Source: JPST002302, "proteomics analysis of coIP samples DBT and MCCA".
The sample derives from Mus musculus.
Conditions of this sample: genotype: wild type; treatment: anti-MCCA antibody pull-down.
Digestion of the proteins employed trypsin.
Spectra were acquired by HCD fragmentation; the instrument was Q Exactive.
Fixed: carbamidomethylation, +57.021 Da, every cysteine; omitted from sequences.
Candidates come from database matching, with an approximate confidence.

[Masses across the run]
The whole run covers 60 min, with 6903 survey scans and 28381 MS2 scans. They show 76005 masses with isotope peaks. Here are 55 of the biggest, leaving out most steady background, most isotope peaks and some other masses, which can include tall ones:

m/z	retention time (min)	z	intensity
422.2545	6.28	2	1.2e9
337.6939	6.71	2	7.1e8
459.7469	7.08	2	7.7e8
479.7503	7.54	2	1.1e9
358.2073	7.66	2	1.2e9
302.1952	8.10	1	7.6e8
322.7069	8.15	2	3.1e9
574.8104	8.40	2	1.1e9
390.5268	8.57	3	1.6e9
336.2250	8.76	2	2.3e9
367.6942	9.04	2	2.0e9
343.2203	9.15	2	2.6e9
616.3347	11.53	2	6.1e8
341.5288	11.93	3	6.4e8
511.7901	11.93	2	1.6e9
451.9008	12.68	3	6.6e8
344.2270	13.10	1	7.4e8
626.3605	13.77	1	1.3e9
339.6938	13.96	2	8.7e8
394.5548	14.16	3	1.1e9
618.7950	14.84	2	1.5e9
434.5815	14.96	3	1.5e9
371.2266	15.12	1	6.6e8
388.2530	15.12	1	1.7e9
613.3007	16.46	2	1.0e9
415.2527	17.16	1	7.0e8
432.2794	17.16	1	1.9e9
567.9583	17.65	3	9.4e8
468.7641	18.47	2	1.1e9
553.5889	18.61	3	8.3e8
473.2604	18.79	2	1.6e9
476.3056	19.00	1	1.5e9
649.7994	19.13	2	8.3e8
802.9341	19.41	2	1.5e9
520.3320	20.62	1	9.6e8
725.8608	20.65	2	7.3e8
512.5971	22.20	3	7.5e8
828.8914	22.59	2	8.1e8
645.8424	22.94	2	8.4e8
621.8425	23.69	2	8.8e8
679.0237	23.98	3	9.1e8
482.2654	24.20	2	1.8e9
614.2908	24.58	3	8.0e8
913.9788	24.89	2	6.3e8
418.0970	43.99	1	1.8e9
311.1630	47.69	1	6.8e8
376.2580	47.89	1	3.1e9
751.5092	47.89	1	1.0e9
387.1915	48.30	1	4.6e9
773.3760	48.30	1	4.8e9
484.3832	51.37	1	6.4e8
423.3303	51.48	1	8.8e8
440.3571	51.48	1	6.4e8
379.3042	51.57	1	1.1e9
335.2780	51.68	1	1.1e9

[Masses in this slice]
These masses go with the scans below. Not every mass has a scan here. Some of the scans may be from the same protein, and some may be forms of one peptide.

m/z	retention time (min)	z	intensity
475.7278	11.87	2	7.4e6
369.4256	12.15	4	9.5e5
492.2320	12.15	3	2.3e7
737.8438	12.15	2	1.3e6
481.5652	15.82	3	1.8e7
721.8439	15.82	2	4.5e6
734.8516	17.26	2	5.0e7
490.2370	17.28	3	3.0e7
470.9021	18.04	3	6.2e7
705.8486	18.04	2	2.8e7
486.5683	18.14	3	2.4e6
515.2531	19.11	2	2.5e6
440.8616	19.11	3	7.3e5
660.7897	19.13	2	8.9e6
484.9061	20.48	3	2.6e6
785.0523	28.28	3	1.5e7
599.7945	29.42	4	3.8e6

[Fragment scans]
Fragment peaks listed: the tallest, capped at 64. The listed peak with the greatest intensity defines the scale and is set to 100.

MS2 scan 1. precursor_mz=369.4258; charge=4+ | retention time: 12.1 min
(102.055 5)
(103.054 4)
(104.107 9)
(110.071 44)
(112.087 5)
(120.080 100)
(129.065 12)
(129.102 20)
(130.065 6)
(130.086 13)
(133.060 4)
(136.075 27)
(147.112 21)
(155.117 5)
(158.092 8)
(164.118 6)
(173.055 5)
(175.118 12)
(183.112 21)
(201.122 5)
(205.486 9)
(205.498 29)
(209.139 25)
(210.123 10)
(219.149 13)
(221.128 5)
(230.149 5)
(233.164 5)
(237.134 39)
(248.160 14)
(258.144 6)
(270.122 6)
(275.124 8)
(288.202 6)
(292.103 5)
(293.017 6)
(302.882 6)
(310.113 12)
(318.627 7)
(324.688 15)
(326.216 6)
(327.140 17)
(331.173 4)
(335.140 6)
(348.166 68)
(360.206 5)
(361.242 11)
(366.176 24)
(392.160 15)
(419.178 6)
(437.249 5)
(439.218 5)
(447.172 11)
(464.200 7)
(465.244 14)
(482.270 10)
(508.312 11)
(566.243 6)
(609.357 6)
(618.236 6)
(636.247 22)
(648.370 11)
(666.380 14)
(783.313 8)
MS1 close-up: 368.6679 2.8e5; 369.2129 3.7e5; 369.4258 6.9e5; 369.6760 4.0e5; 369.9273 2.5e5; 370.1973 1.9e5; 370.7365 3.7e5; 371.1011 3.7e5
Suggested sequence: HVEVQVFGDHHGN - very high, 99%
Protein: Methylcrotonoyl-CoA carboxylase subunit alpha, mitochondrial (Mccc1, Q99MR8)
Fragment ions:
y1 133.060
y3 327.140
y4 464.200
y6 636.247
y6^2 318.627
y7 783.313
y7^2 392.160
b2 237.134
b3 366.176
b4 465.244
y2-NH3 173.055
y3-NH3 310.113
y4-NH3 447.172
y6-H2O 618.236
b3-H2O 348.166
a2 209.139
a4 437.249
internal HH 275.124
E immonium 102.055
H immonium 110.071
F immonium 120.080

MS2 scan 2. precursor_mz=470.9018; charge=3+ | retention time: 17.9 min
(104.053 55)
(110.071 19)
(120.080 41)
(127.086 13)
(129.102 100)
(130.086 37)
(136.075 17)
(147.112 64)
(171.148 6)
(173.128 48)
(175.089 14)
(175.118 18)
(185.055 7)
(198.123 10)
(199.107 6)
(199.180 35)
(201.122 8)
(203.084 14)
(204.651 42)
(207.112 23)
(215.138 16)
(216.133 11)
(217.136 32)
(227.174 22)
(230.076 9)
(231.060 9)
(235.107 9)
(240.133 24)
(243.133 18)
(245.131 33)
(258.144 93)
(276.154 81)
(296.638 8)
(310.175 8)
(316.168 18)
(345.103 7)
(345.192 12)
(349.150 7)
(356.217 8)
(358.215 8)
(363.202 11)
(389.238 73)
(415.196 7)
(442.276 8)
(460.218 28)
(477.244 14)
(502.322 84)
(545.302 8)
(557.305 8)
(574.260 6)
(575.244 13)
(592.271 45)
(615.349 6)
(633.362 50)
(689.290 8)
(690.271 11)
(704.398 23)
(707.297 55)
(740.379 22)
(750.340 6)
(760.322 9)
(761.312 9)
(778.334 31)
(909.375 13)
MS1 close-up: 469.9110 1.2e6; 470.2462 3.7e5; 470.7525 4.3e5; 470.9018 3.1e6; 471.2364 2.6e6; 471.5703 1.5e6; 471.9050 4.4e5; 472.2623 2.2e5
Suggested sequence: KSFNDDAMLIEK - very high, 99%
Protein: Methylcrotonoyl-CoA carboxylase subunit alpha, mitochondrial (Mccc1, Q99MR8)
Fragment ions:
y1 147.112
y2 276.154
y3 389.238
y4 502.322
y5 633.362
y6 704.398
b2 216.133
b3 363.202
b4 477.244
b5 592.271
b5^2 296.638
b6 707.297
b7 778.334
b8 909.375
y1-H2O 129.102
y1-NH3 130.086
y2-H2O 258.144
y5-H2O 615.349
b2-H2O 198.123
b2-NH3 199.107
b3-H2O 345.192
b4-NH3 460.218
b5-H2O 574.260
b5-NH3 575.244
b6-H2O 689.290
b6-NH3 690.271
b7-H2O 760.322
b7-NH3 761.312
a7 750.340
internal AM-CO 175.089
internal LI-CO 199.180
internal AM 203.084
internal SF-CO 207.112
internal IE-CO 215.138
internal ML-CO 217.136
internal LI 227.174
internal ND 230.076
internal DD 231.060
internal SF 235.107
internal IE 243.133
internal ML 245.131
internal AML 316.168
internal NDD 345.103
internal SFN 349.150
internal LIE 356.217
internal MLI 358.215
M immonium 104.053
F immonium 120.080

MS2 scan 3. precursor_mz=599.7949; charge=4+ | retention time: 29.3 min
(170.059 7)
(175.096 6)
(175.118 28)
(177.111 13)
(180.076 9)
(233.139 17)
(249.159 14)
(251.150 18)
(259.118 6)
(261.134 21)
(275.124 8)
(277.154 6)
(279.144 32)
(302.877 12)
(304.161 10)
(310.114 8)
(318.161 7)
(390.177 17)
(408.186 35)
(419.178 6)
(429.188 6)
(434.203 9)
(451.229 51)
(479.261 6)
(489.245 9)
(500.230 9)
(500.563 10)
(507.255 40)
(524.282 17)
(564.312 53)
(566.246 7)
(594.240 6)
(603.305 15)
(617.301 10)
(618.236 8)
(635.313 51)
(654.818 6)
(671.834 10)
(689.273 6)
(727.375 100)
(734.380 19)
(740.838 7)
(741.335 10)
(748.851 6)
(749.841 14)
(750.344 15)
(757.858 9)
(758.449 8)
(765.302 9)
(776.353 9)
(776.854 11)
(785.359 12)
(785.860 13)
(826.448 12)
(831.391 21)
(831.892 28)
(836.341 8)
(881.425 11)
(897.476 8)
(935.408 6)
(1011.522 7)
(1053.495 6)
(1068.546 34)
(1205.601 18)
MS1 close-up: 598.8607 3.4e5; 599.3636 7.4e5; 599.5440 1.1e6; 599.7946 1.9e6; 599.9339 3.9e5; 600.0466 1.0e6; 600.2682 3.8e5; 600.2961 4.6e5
Suggested sequence: [+43.0058]-HVEVQVFGDHHGNAVYLFER - moderate, 80%
Protein: Methylcrotonoyl-CoA carboxylase subunit alpha, mitochondrial (Mccc1, Q99MR8), if the peptide is right
Fragment ions:
y1 175.118
y2 304.161
y3 451.229
y4 564.312
y5 727.375
y6 826.448
y7 897.476
y8 1011.522
y9 1068.546
y10 1205.601
y10^2 603.305
y11^2 671.834
y13^2 757.858
y14^2 831.391
b13^2 750.344
b13^3 500.563
b14^2 785.860
y3-NH3 434.203
y13-H2O^2 748.851
b13-H2O^2 741.335
b14-H2O^2 776.854
internal YL-CO 249.159
internal HH 275.124
internal YL 277.154
internal GDH 310.114
y14^2+i 831.892

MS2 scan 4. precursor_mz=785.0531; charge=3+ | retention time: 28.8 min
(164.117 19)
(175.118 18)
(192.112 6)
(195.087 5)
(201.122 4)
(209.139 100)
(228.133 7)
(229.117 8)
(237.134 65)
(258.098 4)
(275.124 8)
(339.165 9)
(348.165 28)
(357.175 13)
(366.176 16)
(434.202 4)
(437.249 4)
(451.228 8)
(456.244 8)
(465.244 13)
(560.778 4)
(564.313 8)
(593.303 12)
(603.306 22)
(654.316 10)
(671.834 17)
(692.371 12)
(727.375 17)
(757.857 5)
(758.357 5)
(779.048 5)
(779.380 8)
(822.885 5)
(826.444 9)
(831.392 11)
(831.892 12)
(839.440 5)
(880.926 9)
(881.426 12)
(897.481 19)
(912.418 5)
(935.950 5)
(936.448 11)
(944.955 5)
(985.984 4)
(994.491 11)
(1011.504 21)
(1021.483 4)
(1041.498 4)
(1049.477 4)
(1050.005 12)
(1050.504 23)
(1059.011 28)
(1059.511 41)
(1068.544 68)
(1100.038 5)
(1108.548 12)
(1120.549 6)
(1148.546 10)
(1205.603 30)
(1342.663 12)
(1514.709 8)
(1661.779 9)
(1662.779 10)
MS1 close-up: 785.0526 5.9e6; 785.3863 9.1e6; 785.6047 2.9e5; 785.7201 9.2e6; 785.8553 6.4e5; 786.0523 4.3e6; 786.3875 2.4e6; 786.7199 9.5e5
Relative to scan 1, this peptide measures about 878.46 Da heavier. Recurring here: scan 1's b2, b3 and b4. Moved by the same mass, divided by the ion's charge: that scan's y3 to 1205.603 (y10 here), y4 to 1342.663 (y11 here), y6 to 1514.709 (y13 here), y6^2 to 757.857 (y13^2 here), y7 to 1661.779 (y14 here).
Suggested sequence: HVEVQVFGDHHGNAVYLFER - very high, 99%
Protein: Methylcrotonoyl-CoA carboxylase subunit alpha, mitochondrial (Mccc1, Q99MR8)
Fragment ions:
y1 175.118
y3 451.228
y4 564.313
y5 727.375
y6 826.444
y7 897.481
y9 1068.544
y10 1205.603
y10^2 603.306
y11 1342.663
y11^2 671.834
y13 1514.709
y13^2 757.857
y14 1661.779
y14^2 831.392
y15^2 880.926
y16^2 944.955
y17^2 994.491
y18^2 1059.011
y19^2 1108.548
b2 237.134
b3 366.176
b4 465.244
b5 593.303
b6 692.371
b7 839.440
b10 1148.546
y3-NH3 434.202
y14-NH3^2 822.885
y16-H2O^2 935.950
y16-NH3^2 936.448
y17-NH3^2 985.984
y18-H2O^2 1050.005
y18-NH3^2 1050.504
y19-NH3^2 1100.038
b3-H2O 348.165
a2 209.139
a4 437.249
a10 1120.549
parent-H2O^3 779.048
parent-NH3^3 779.380
internal HG 195.087
internal VE-CO 201.122
internal VQ 228.133
internal VE 229.117
internal HH 275.124
internal EVQ-H2O 339.165
internal EVQ 357.175
internal VEVQ 456.244
y13^2+i 758.357
y14^2+i 831.892
y15^2+i 881.426
y18^2+i 1059.511
y14+i 1662.779

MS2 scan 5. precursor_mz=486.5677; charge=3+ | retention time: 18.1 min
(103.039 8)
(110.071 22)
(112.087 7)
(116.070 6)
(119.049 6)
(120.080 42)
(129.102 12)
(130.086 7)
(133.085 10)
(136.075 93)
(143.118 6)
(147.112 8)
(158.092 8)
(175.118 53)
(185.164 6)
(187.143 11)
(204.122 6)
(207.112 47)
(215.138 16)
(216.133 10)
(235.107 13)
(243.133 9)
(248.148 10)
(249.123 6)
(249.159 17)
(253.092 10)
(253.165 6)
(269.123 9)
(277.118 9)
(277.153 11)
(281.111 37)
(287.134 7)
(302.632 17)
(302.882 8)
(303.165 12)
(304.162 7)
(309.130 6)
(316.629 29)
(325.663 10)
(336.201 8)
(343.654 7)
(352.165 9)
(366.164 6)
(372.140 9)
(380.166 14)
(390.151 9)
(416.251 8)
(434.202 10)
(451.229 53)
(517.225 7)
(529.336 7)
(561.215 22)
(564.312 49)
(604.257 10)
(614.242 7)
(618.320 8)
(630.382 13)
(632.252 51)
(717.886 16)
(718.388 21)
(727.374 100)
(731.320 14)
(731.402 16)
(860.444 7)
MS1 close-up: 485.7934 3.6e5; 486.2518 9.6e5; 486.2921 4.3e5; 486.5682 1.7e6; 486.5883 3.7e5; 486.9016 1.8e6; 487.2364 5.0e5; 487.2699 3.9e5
Against scan 4, this peptide measures about 895.46 Da lighter. Shared peaks include that scan's y1, y3, y4 and y5. Moved by the same mass: scan 4's b10 to 253.092 (b2 here).
Suggested sequence: DHHGNAVYLFER - very high, 99%
Protein: Methylcrotonoyl-CoA carboxylase subunit alpha, mitochondrial (Mccc1, Q99MR8)
Fragment ions:
y1 175.118
y2 304.162
y3 451.229
y4 564.312
y5 727.374
b2 253.092
b3 390.151
b5 561.215
b5^2 281.111
b6 632.252
b6^2 316.629
b7 731.320
b7^2 366.164
y1-NH3 158.092
y2-NH3 287.134
y3-NH3 434.202
b3-H2O 372.140
b6-H2O 614.242
a6 604.257
internal FE-CO 249.123
internal YL-CO 249.159
internal FE 277.118
internal YL 277.153
internal HGN 309.130
internal HGNA 380.166
H immonium 110.071
R-NH3 immonium 112.087
F immonium 120.080
Y immonium 136.075

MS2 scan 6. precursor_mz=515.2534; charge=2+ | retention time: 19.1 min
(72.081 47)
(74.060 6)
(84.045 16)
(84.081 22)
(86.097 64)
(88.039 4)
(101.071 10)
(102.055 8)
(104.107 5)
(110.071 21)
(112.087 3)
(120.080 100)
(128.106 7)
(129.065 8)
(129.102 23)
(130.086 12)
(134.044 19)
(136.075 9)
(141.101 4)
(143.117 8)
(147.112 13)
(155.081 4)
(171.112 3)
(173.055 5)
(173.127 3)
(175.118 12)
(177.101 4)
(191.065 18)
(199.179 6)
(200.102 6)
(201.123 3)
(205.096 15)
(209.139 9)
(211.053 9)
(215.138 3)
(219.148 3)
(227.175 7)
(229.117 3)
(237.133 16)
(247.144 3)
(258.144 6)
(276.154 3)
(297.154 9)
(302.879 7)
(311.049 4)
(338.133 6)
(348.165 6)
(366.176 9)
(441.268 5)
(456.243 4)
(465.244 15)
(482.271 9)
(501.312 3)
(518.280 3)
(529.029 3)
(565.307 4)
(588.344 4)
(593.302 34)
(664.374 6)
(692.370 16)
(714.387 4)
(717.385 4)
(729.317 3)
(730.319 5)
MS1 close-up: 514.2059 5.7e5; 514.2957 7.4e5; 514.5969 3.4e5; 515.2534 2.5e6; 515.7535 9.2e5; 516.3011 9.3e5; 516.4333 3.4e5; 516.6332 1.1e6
Compared with scan 1, the neutral mass is about 445.18 Da lighter. The peaks in common include that scan's b2, b3 and b4. Shifted by that mass: scan 1's y6 to 191.065 (y2 here), y7 to 338.133 (y3 here).
Suggested sequence: HVEVQVFGD - very high, 99%
Protein: Methylcrotonoyl-CoA carboxylase subunit alpha, mitochondrial (Mccc1, Q99MR8)
Fragment ions:
y1 134.044
y2 191.065
y3 338.133
b2 237.133
b3 366.176
b4 465.244
b5 593.302
b5^2 297.154
b6 692.370
y2-H2O 173.055
b3-H2O 348.165
a2 209.139
a5 565.307
a6 664.374
internal FG-CO 177.101
internal VE-CO 201.123
internal FG 205.096
internal VF-CO 219.148
internal VE 229.117
internal VF 247.144
internal VEVQ 456.243
V immonium 72.081
E-H2O immonium 84.045
D immonium 88.039
Q immonium 101.071
E immonium 102.055
H immonium 110.071
F immonium 120.080

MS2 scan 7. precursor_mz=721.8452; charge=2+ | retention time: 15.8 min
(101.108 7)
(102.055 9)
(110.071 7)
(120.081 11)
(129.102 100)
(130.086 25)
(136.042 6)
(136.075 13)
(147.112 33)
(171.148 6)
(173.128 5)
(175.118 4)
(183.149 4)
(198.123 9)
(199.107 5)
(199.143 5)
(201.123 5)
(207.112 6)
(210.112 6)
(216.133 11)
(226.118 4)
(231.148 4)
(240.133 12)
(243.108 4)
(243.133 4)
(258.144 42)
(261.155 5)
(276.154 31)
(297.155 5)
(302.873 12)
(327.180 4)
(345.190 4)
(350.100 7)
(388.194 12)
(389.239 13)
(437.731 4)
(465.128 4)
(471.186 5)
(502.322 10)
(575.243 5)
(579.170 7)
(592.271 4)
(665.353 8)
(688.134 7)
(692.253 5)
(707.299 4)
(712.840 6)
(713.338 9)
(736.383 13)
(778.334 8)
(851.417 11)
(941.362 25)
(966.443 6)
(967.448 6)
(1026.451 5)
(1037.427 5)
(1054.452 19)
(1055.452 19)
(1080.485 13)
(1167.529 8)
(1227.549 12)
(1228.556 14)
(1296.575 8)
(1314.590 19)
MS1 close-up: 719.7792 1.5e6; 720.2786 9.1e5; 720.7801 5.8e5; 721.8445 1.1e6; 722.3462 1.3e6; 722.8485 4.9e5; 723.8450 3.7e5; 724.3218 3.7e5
Compared with scan 2, the neutral mass is about 31.99 Da heavier. Recurring here: that scan's b2, b5, b6, b7, y1, y2, y3 and y4. Moved by the same mass: that scan's b8 to 941.362, y5 to 665.353, y6 to 736.383.
Suggested sequence: KSFNDDAM[+31.9898]LIEK - high, 90%
Protein: Methylcrotonoyl-CoA carboxylase subunit alpha, mitochondrial (Mccc1, Q99MR8)
Fragment ions:
y1 147.112
y2 276.154
y3 389.239
y4 502.322
y5 665.353
y6 736.383
y7 851.417
y8 966.443
y9 1080.485
y10 1227.549
y11 1314.590
b2 216.133
b5 592.271
b6 707.299
b7 778.334
b8 941.362
b8^2 471.186
b9 1054.452
b10 1167.529
b11 1296.575
y1-H2O 129.102
y1-NH3 130.086
y2-H2O 258.144
b2-H2O 198.123
b2-NH3 199.107
b3-H2O 345.190
b5-NH3 575.243
b9-NH3 1037.427
a1 101.108
a9 1026.451
parent-H2O^2 712.840
parent-NH3^2 713.338
internal IE 243.133
internal DAM[+31.9898] 350.100
internal DDAM[+31.9898] 465.128
E immonium 102.055
F immonium 120.081
y8+i 967.448
b9+i 1055.452
y10+i 1228.556

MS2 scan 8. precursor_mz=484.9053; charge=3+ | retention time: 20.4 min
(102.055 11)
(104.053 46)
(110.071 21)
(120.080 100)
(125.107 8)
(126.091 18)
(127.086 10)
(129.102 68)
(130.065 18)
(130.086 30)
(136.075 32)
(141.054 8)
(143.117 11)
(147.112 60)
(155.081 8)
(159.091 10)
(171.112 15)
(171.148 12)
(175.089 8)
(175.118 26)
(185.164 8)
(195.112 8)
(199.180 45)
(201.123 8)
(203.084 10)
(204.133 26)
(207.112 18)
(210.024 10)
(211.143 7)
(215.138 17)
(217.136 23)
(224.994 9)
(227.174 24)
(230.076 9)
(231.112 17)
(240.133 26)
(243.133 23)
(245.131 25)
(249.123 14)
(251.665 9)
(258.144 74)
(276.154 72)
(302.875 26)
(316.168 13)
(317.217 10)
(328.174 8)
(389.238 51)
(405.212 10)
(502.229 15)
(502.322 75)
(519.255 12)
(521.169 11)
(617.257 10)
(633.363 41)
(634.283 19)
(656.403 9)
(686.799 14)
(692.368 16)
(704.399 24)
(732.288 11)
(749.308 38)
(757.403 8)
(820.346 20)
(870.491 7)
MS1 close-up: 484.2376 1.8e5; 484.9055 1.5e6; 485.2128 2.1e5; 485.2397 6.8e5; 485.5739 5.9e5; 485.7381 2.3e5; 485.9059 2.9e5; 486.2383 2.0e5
Against scan 2, the neutral mass is about 42.01 Da heavier. Shared peaks include scan 2's y1, y2, y3, y4, y5 and y6. Moved by the same mass: scan 2's b2 to 258.144, b3 to 405.212, b4 to 519.255, b5 to 634.283, b6 to 749.308.
Suggested sequence: [+42.0106]-KSFNDDAMLIEK - high, 95%
Protein: Methylcrotonoyl-CoA carboxylase subunit alpha, mitochondrial (Mccc1, Q99MR8)
Fragment ions:
y1 147.112
y2 276.154
y3 389.238
y4 502.322
y4^2 251.665
y5 633.363
y6 704.399
b1 171.112
b2 258.144
b3 405.212
b4 519.255
b5 634.283
b6 749.308
b7 820.346
y1-H2O 129.102
y1-NH3 130.086
b2-H2O 240.133
b4-NH3 502.229
b5-NH3 617.257
b6-NH3 732.288
a1 143.117
internal AM-CO 175.089
internal LI-CO 199.180
internal AM 203.084
internal IE-CO 215.138
internal ML-CO 217.136
internal LI 227.174
internal ND 230.076
internal IE 243.133
internal ML 245.131
internal AML 316.168
E immonium 102.055
M immonium 104.053
F immonium 120.080

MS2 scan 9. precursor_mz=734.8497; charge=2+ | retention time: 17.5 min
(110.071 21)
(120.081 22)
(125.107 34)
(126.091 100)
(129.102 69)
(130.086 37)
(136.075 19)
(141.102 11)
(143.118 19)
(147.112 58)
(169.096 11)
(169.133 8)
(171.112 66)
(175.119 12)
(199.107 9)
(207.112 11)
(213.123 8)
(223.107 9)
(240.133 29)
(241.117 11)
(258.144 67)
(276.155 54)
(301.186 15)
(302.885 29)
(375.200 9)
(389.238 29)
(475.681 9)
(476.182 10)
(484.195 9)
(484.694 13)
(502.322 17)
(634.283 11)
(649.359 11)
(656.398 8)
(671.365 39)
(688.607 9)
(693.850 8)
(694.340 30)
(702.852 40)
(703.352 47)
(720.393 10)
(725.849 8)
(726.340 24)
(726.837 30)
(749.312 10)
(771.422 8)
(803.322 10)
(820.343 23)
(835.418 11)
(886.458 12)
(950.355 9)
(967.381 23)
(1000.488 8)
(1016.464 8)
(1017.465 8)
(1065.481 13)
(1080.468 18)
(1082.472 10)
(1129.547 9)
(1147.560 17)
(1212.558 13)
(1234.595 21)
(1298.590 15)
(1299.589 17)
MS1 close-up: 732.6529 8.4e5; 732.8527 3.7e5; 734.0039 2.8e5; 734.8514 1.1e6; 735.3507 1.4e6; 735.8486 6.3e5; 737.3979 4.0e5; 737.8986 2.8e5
Against scan 8, the neutral mass is about 15.99 Da heavier. Shared peaks include scan 8's b2, b5, b6, b7, y1, y2, y3 and y4. Shifted by that mass: that scan's y5 to 649.359, y6 to 720.393.
Suggested sequence: [+42.0106]-KSFNDDAM[+15.9949]LIEK - very high, 98%
Protein: Methylcrotonoyl-CoA carboxylase subunit alpha, mitochondrial (Mccc1, Q99MR8)
Fragment ions:
y1 147.112
y2 276.155
y3 389.238
y4 502.322
y5 649.359
y6 720.393
y7 835.418
y11 1298.590
b1 171.112
b2 258.144
b5 634.283
b6 749.312
b7 820.343
b8 967.381
b8^2 484.195
b9 1080.468
y1-H2O 129.102
y1-NH3 130.086
y6-CH4SO 656.398
y7-CH4SO 771.422
y9-CH4SO 1000.488
y10-CH4SO 1147.560
y11-CH4SO 1234.595
b2-H2O 240.133
b2-NH3 241.117
b7-NH3 803.322
b8-NH3 950.355
b8-NH3^2 475.681
b9-CH4SO 1016.464
b10-CH4SO 1129.547
a1 143.118
parent-CH4SO^2 702.852
parent-H2O^2 725.849
parent-NH3^2 726.340
F immonium 120.081
b8-NH3^2+i 476.182
parent-CH4SO^2+i 703.352
parent-NH3^2+i 726.837
b9-CH4SO+i 1017.465
y11+i 1299.589

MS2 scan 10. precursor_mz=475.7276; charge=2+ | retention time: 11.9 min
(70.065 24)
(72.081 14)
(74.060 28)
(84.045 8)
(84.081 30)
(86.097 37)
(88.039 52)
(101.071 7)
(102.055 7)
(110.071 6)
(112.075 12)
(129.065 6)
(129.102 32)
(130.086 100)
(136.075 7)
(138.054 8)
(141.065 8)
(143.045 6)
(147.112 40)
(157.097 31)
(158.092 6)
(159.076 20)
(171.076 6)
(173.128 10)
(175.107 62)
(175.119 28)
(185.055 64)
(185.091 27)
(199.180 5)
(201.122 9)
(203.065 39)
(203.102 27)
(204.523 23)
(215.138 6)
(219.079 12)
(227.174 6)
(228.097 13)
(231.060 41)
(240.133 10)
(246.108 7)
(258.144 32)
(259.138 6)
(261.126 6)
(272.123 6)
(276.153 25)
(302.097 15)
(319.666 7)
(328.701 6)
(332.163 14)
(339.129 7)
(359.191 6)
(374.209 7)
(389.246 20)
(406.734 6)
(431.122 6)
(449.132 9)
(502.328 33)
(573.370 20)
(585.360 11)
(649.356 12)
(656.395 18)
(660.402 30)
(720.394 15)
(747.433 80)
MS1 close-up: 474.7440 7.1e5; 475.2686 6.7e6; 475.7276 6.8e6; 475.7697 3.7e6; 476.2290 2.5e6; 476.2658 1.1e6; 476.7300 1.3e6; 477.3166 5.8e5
Relative to scan 2, the neutral mass is about 460.24 Da lighter. The peaks in common include scan 2's y1 and y2. Moved by the same mass: scan 2's b8 to 449.132 (b4 here).
Suggested sequence: DDAM[+15.9949]LIEK - very high, 99%
Protein: Methylcrotonoyl-CoA carboxylase subunit alpha, mitochondrial (Mccc1, Q99MR8)
Fragment ions:
y1 147.112
y2 276.153
y5 649.356
y6 720.394
b2 231.060
b3 302.097
b4 449.132
y1-H2O 129.102
y1-NH3 130.086
y2-H2O 258.144
y5-CH4SO 585.360
y6-CH4SO 656.395
b4-H2O 431.122
a1 88.039
a2 203.065
internal AM[+15.9949]L 332.163
internal M[+15.9949]LI 374.209
E-H2O immonium 84.045
K-NH3 immonium 84.081
L/I immonium 86.097
E immonium 102.055

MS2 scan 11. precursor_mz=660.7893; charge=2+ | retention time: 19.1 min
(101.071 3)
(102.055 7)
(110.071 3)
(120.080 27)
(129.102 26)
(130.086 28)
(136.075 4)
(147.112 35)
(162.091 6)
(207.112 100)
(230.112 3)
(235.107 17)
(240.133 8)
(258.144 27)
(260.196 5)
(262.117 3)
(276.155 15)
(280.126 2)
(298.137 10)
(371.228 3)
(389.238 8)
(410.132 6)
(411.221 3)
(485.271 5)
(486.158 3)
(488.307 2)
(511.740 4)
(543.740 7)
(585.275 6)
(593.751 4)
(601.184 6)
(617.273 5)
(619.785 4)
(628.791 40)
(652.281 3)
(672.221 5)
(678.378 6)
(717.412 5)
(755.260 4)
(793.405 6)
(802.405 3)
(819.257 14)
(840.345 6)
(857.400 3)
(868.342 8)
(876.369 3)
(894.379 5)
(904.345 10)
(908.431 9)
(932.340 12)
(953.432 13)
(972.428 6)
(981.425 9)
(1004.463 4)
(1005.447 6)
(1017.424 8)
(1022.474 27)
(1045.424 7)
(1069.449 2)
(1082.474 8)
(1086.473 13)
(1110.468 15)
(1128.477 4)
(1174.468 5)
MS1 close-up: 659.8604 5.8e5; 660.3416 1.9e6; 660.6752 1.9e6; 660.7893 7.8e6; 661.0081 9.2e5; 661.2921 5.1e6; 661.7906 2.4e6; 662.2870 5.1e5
Compared with scan 10, the neutral mass is about 370.12 Da heavier. Shared peaks include that scan's y1 and y2. Moved by the same mass: scan 10's b2 to 601.184 (b5 here), b3 to 672.221 (b6 here), b4 to 819.257 (b7 here).
Suggested sequence: SFNDDAM[+15.9949]LIEK with a sodium ion in place of a proton (+21.982 Da) (unlocalised) - high, 90%
Protein: Methylcrotonoyl-CoA carboxylase subunit alpha, mitochondrial (Mccc1, Q99MR8)
Fragment ions:
y1 147.112
y2 276.155
y3 389.238
y8 972.428
y9 1086.473
y9^2 543.740
y10^2 617.273
b2 235.107
b4 486.158
b5 601.184
b6 672.221
b7 819.257
b8 932.340
b9 1045.424
b10 1174.468
y1-H2O 129.102
y1-NH3 130.086
y2-H2O 258.144
y3-H2O 371.228
y8-CH4SO 908.431
y9-CH4SO 1022.474
y9-NH3 1069.449
y9-CH4SO^2 511.740
y10-CH4SO^2 585.275
b7-CH4SO 755.260
b8-CH4SO 868.342
b9-CH4SO 981.425
b10-CH4SO 1110.468
a2 207.112
a8 904.345
a9 1017.424
parent-CH4SO^2 628.791
parent-NH3^2 652.281
internal FN 262.117
E immonium 102.055
F immonium 120.080

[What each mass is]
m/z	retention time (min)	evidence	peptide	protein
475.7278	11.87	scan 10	DDAM[+15.9949]LIEK	Mccc1
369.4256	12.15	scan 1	HVEVQVFGDHHGN	Mccc1
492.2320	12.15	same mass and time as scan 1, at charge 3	HVEVQVFGDHHGN	Mccc1
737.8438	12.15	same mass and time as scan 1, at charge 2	HVEVQVFGDHHGN	Mccc1
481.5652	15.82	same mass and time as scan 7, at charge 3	KSFNDDAM[+31.9898]LIEK	Mccc1
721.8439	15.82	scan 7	KSFNDDAM[+31.9898]LIEK	Mccc1
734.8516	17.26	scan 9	[+42.0106]-KSFNDDAM[+15.9949]LIEK	Mccc1
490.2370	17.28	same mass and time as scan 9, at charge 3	[+42.0106]-KSFNDDAM[+15.9949]LIEK	Mccc1
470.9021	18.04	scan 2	KSFNDDAMLIEK	Mccc1
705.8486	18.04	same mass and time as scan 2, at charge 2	KSFNDDAMLIEK	Mccc1
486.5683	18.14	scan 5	DHHGNAVYLFER	Mccc1
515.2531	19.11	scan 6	HVEVQVFGD	Mccc1
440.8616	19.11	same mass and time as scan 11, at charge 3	SFNDDAM[+15.9949]LIEK, carrying a sodium ion in place of a proton (+21.982 Da) at an undetermined site	Mccc1
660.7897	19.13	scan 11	SFNDDAM[+15.9949]LIEK + a sodium ion in place of a proton (+21.982 Da) (site open)	Mccc1
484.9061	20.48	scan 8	[+42.0106]-KSFNDDAMLIEK	Mccc1
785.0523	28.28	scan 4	HVEVQVFGDHHGNAVYLFER	Mccc1
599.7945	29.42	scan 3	[+43.0058]-HVEVQVFGDHHGNAVYLFER (uncertain)	Mccc1, if the peptide is right

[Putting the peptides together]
- Scans 1, 2, 4, 5, 6, 7, 8, 9, 10 and 11: 7 peptides of Methylcrotonoyl-CoA carboxylase subunit alpha, mitochondrial (Mccc1, Q99MR8). These scans cover residues 233-244 and 251-270 of its 717 residues. Scan 3 may belong here too.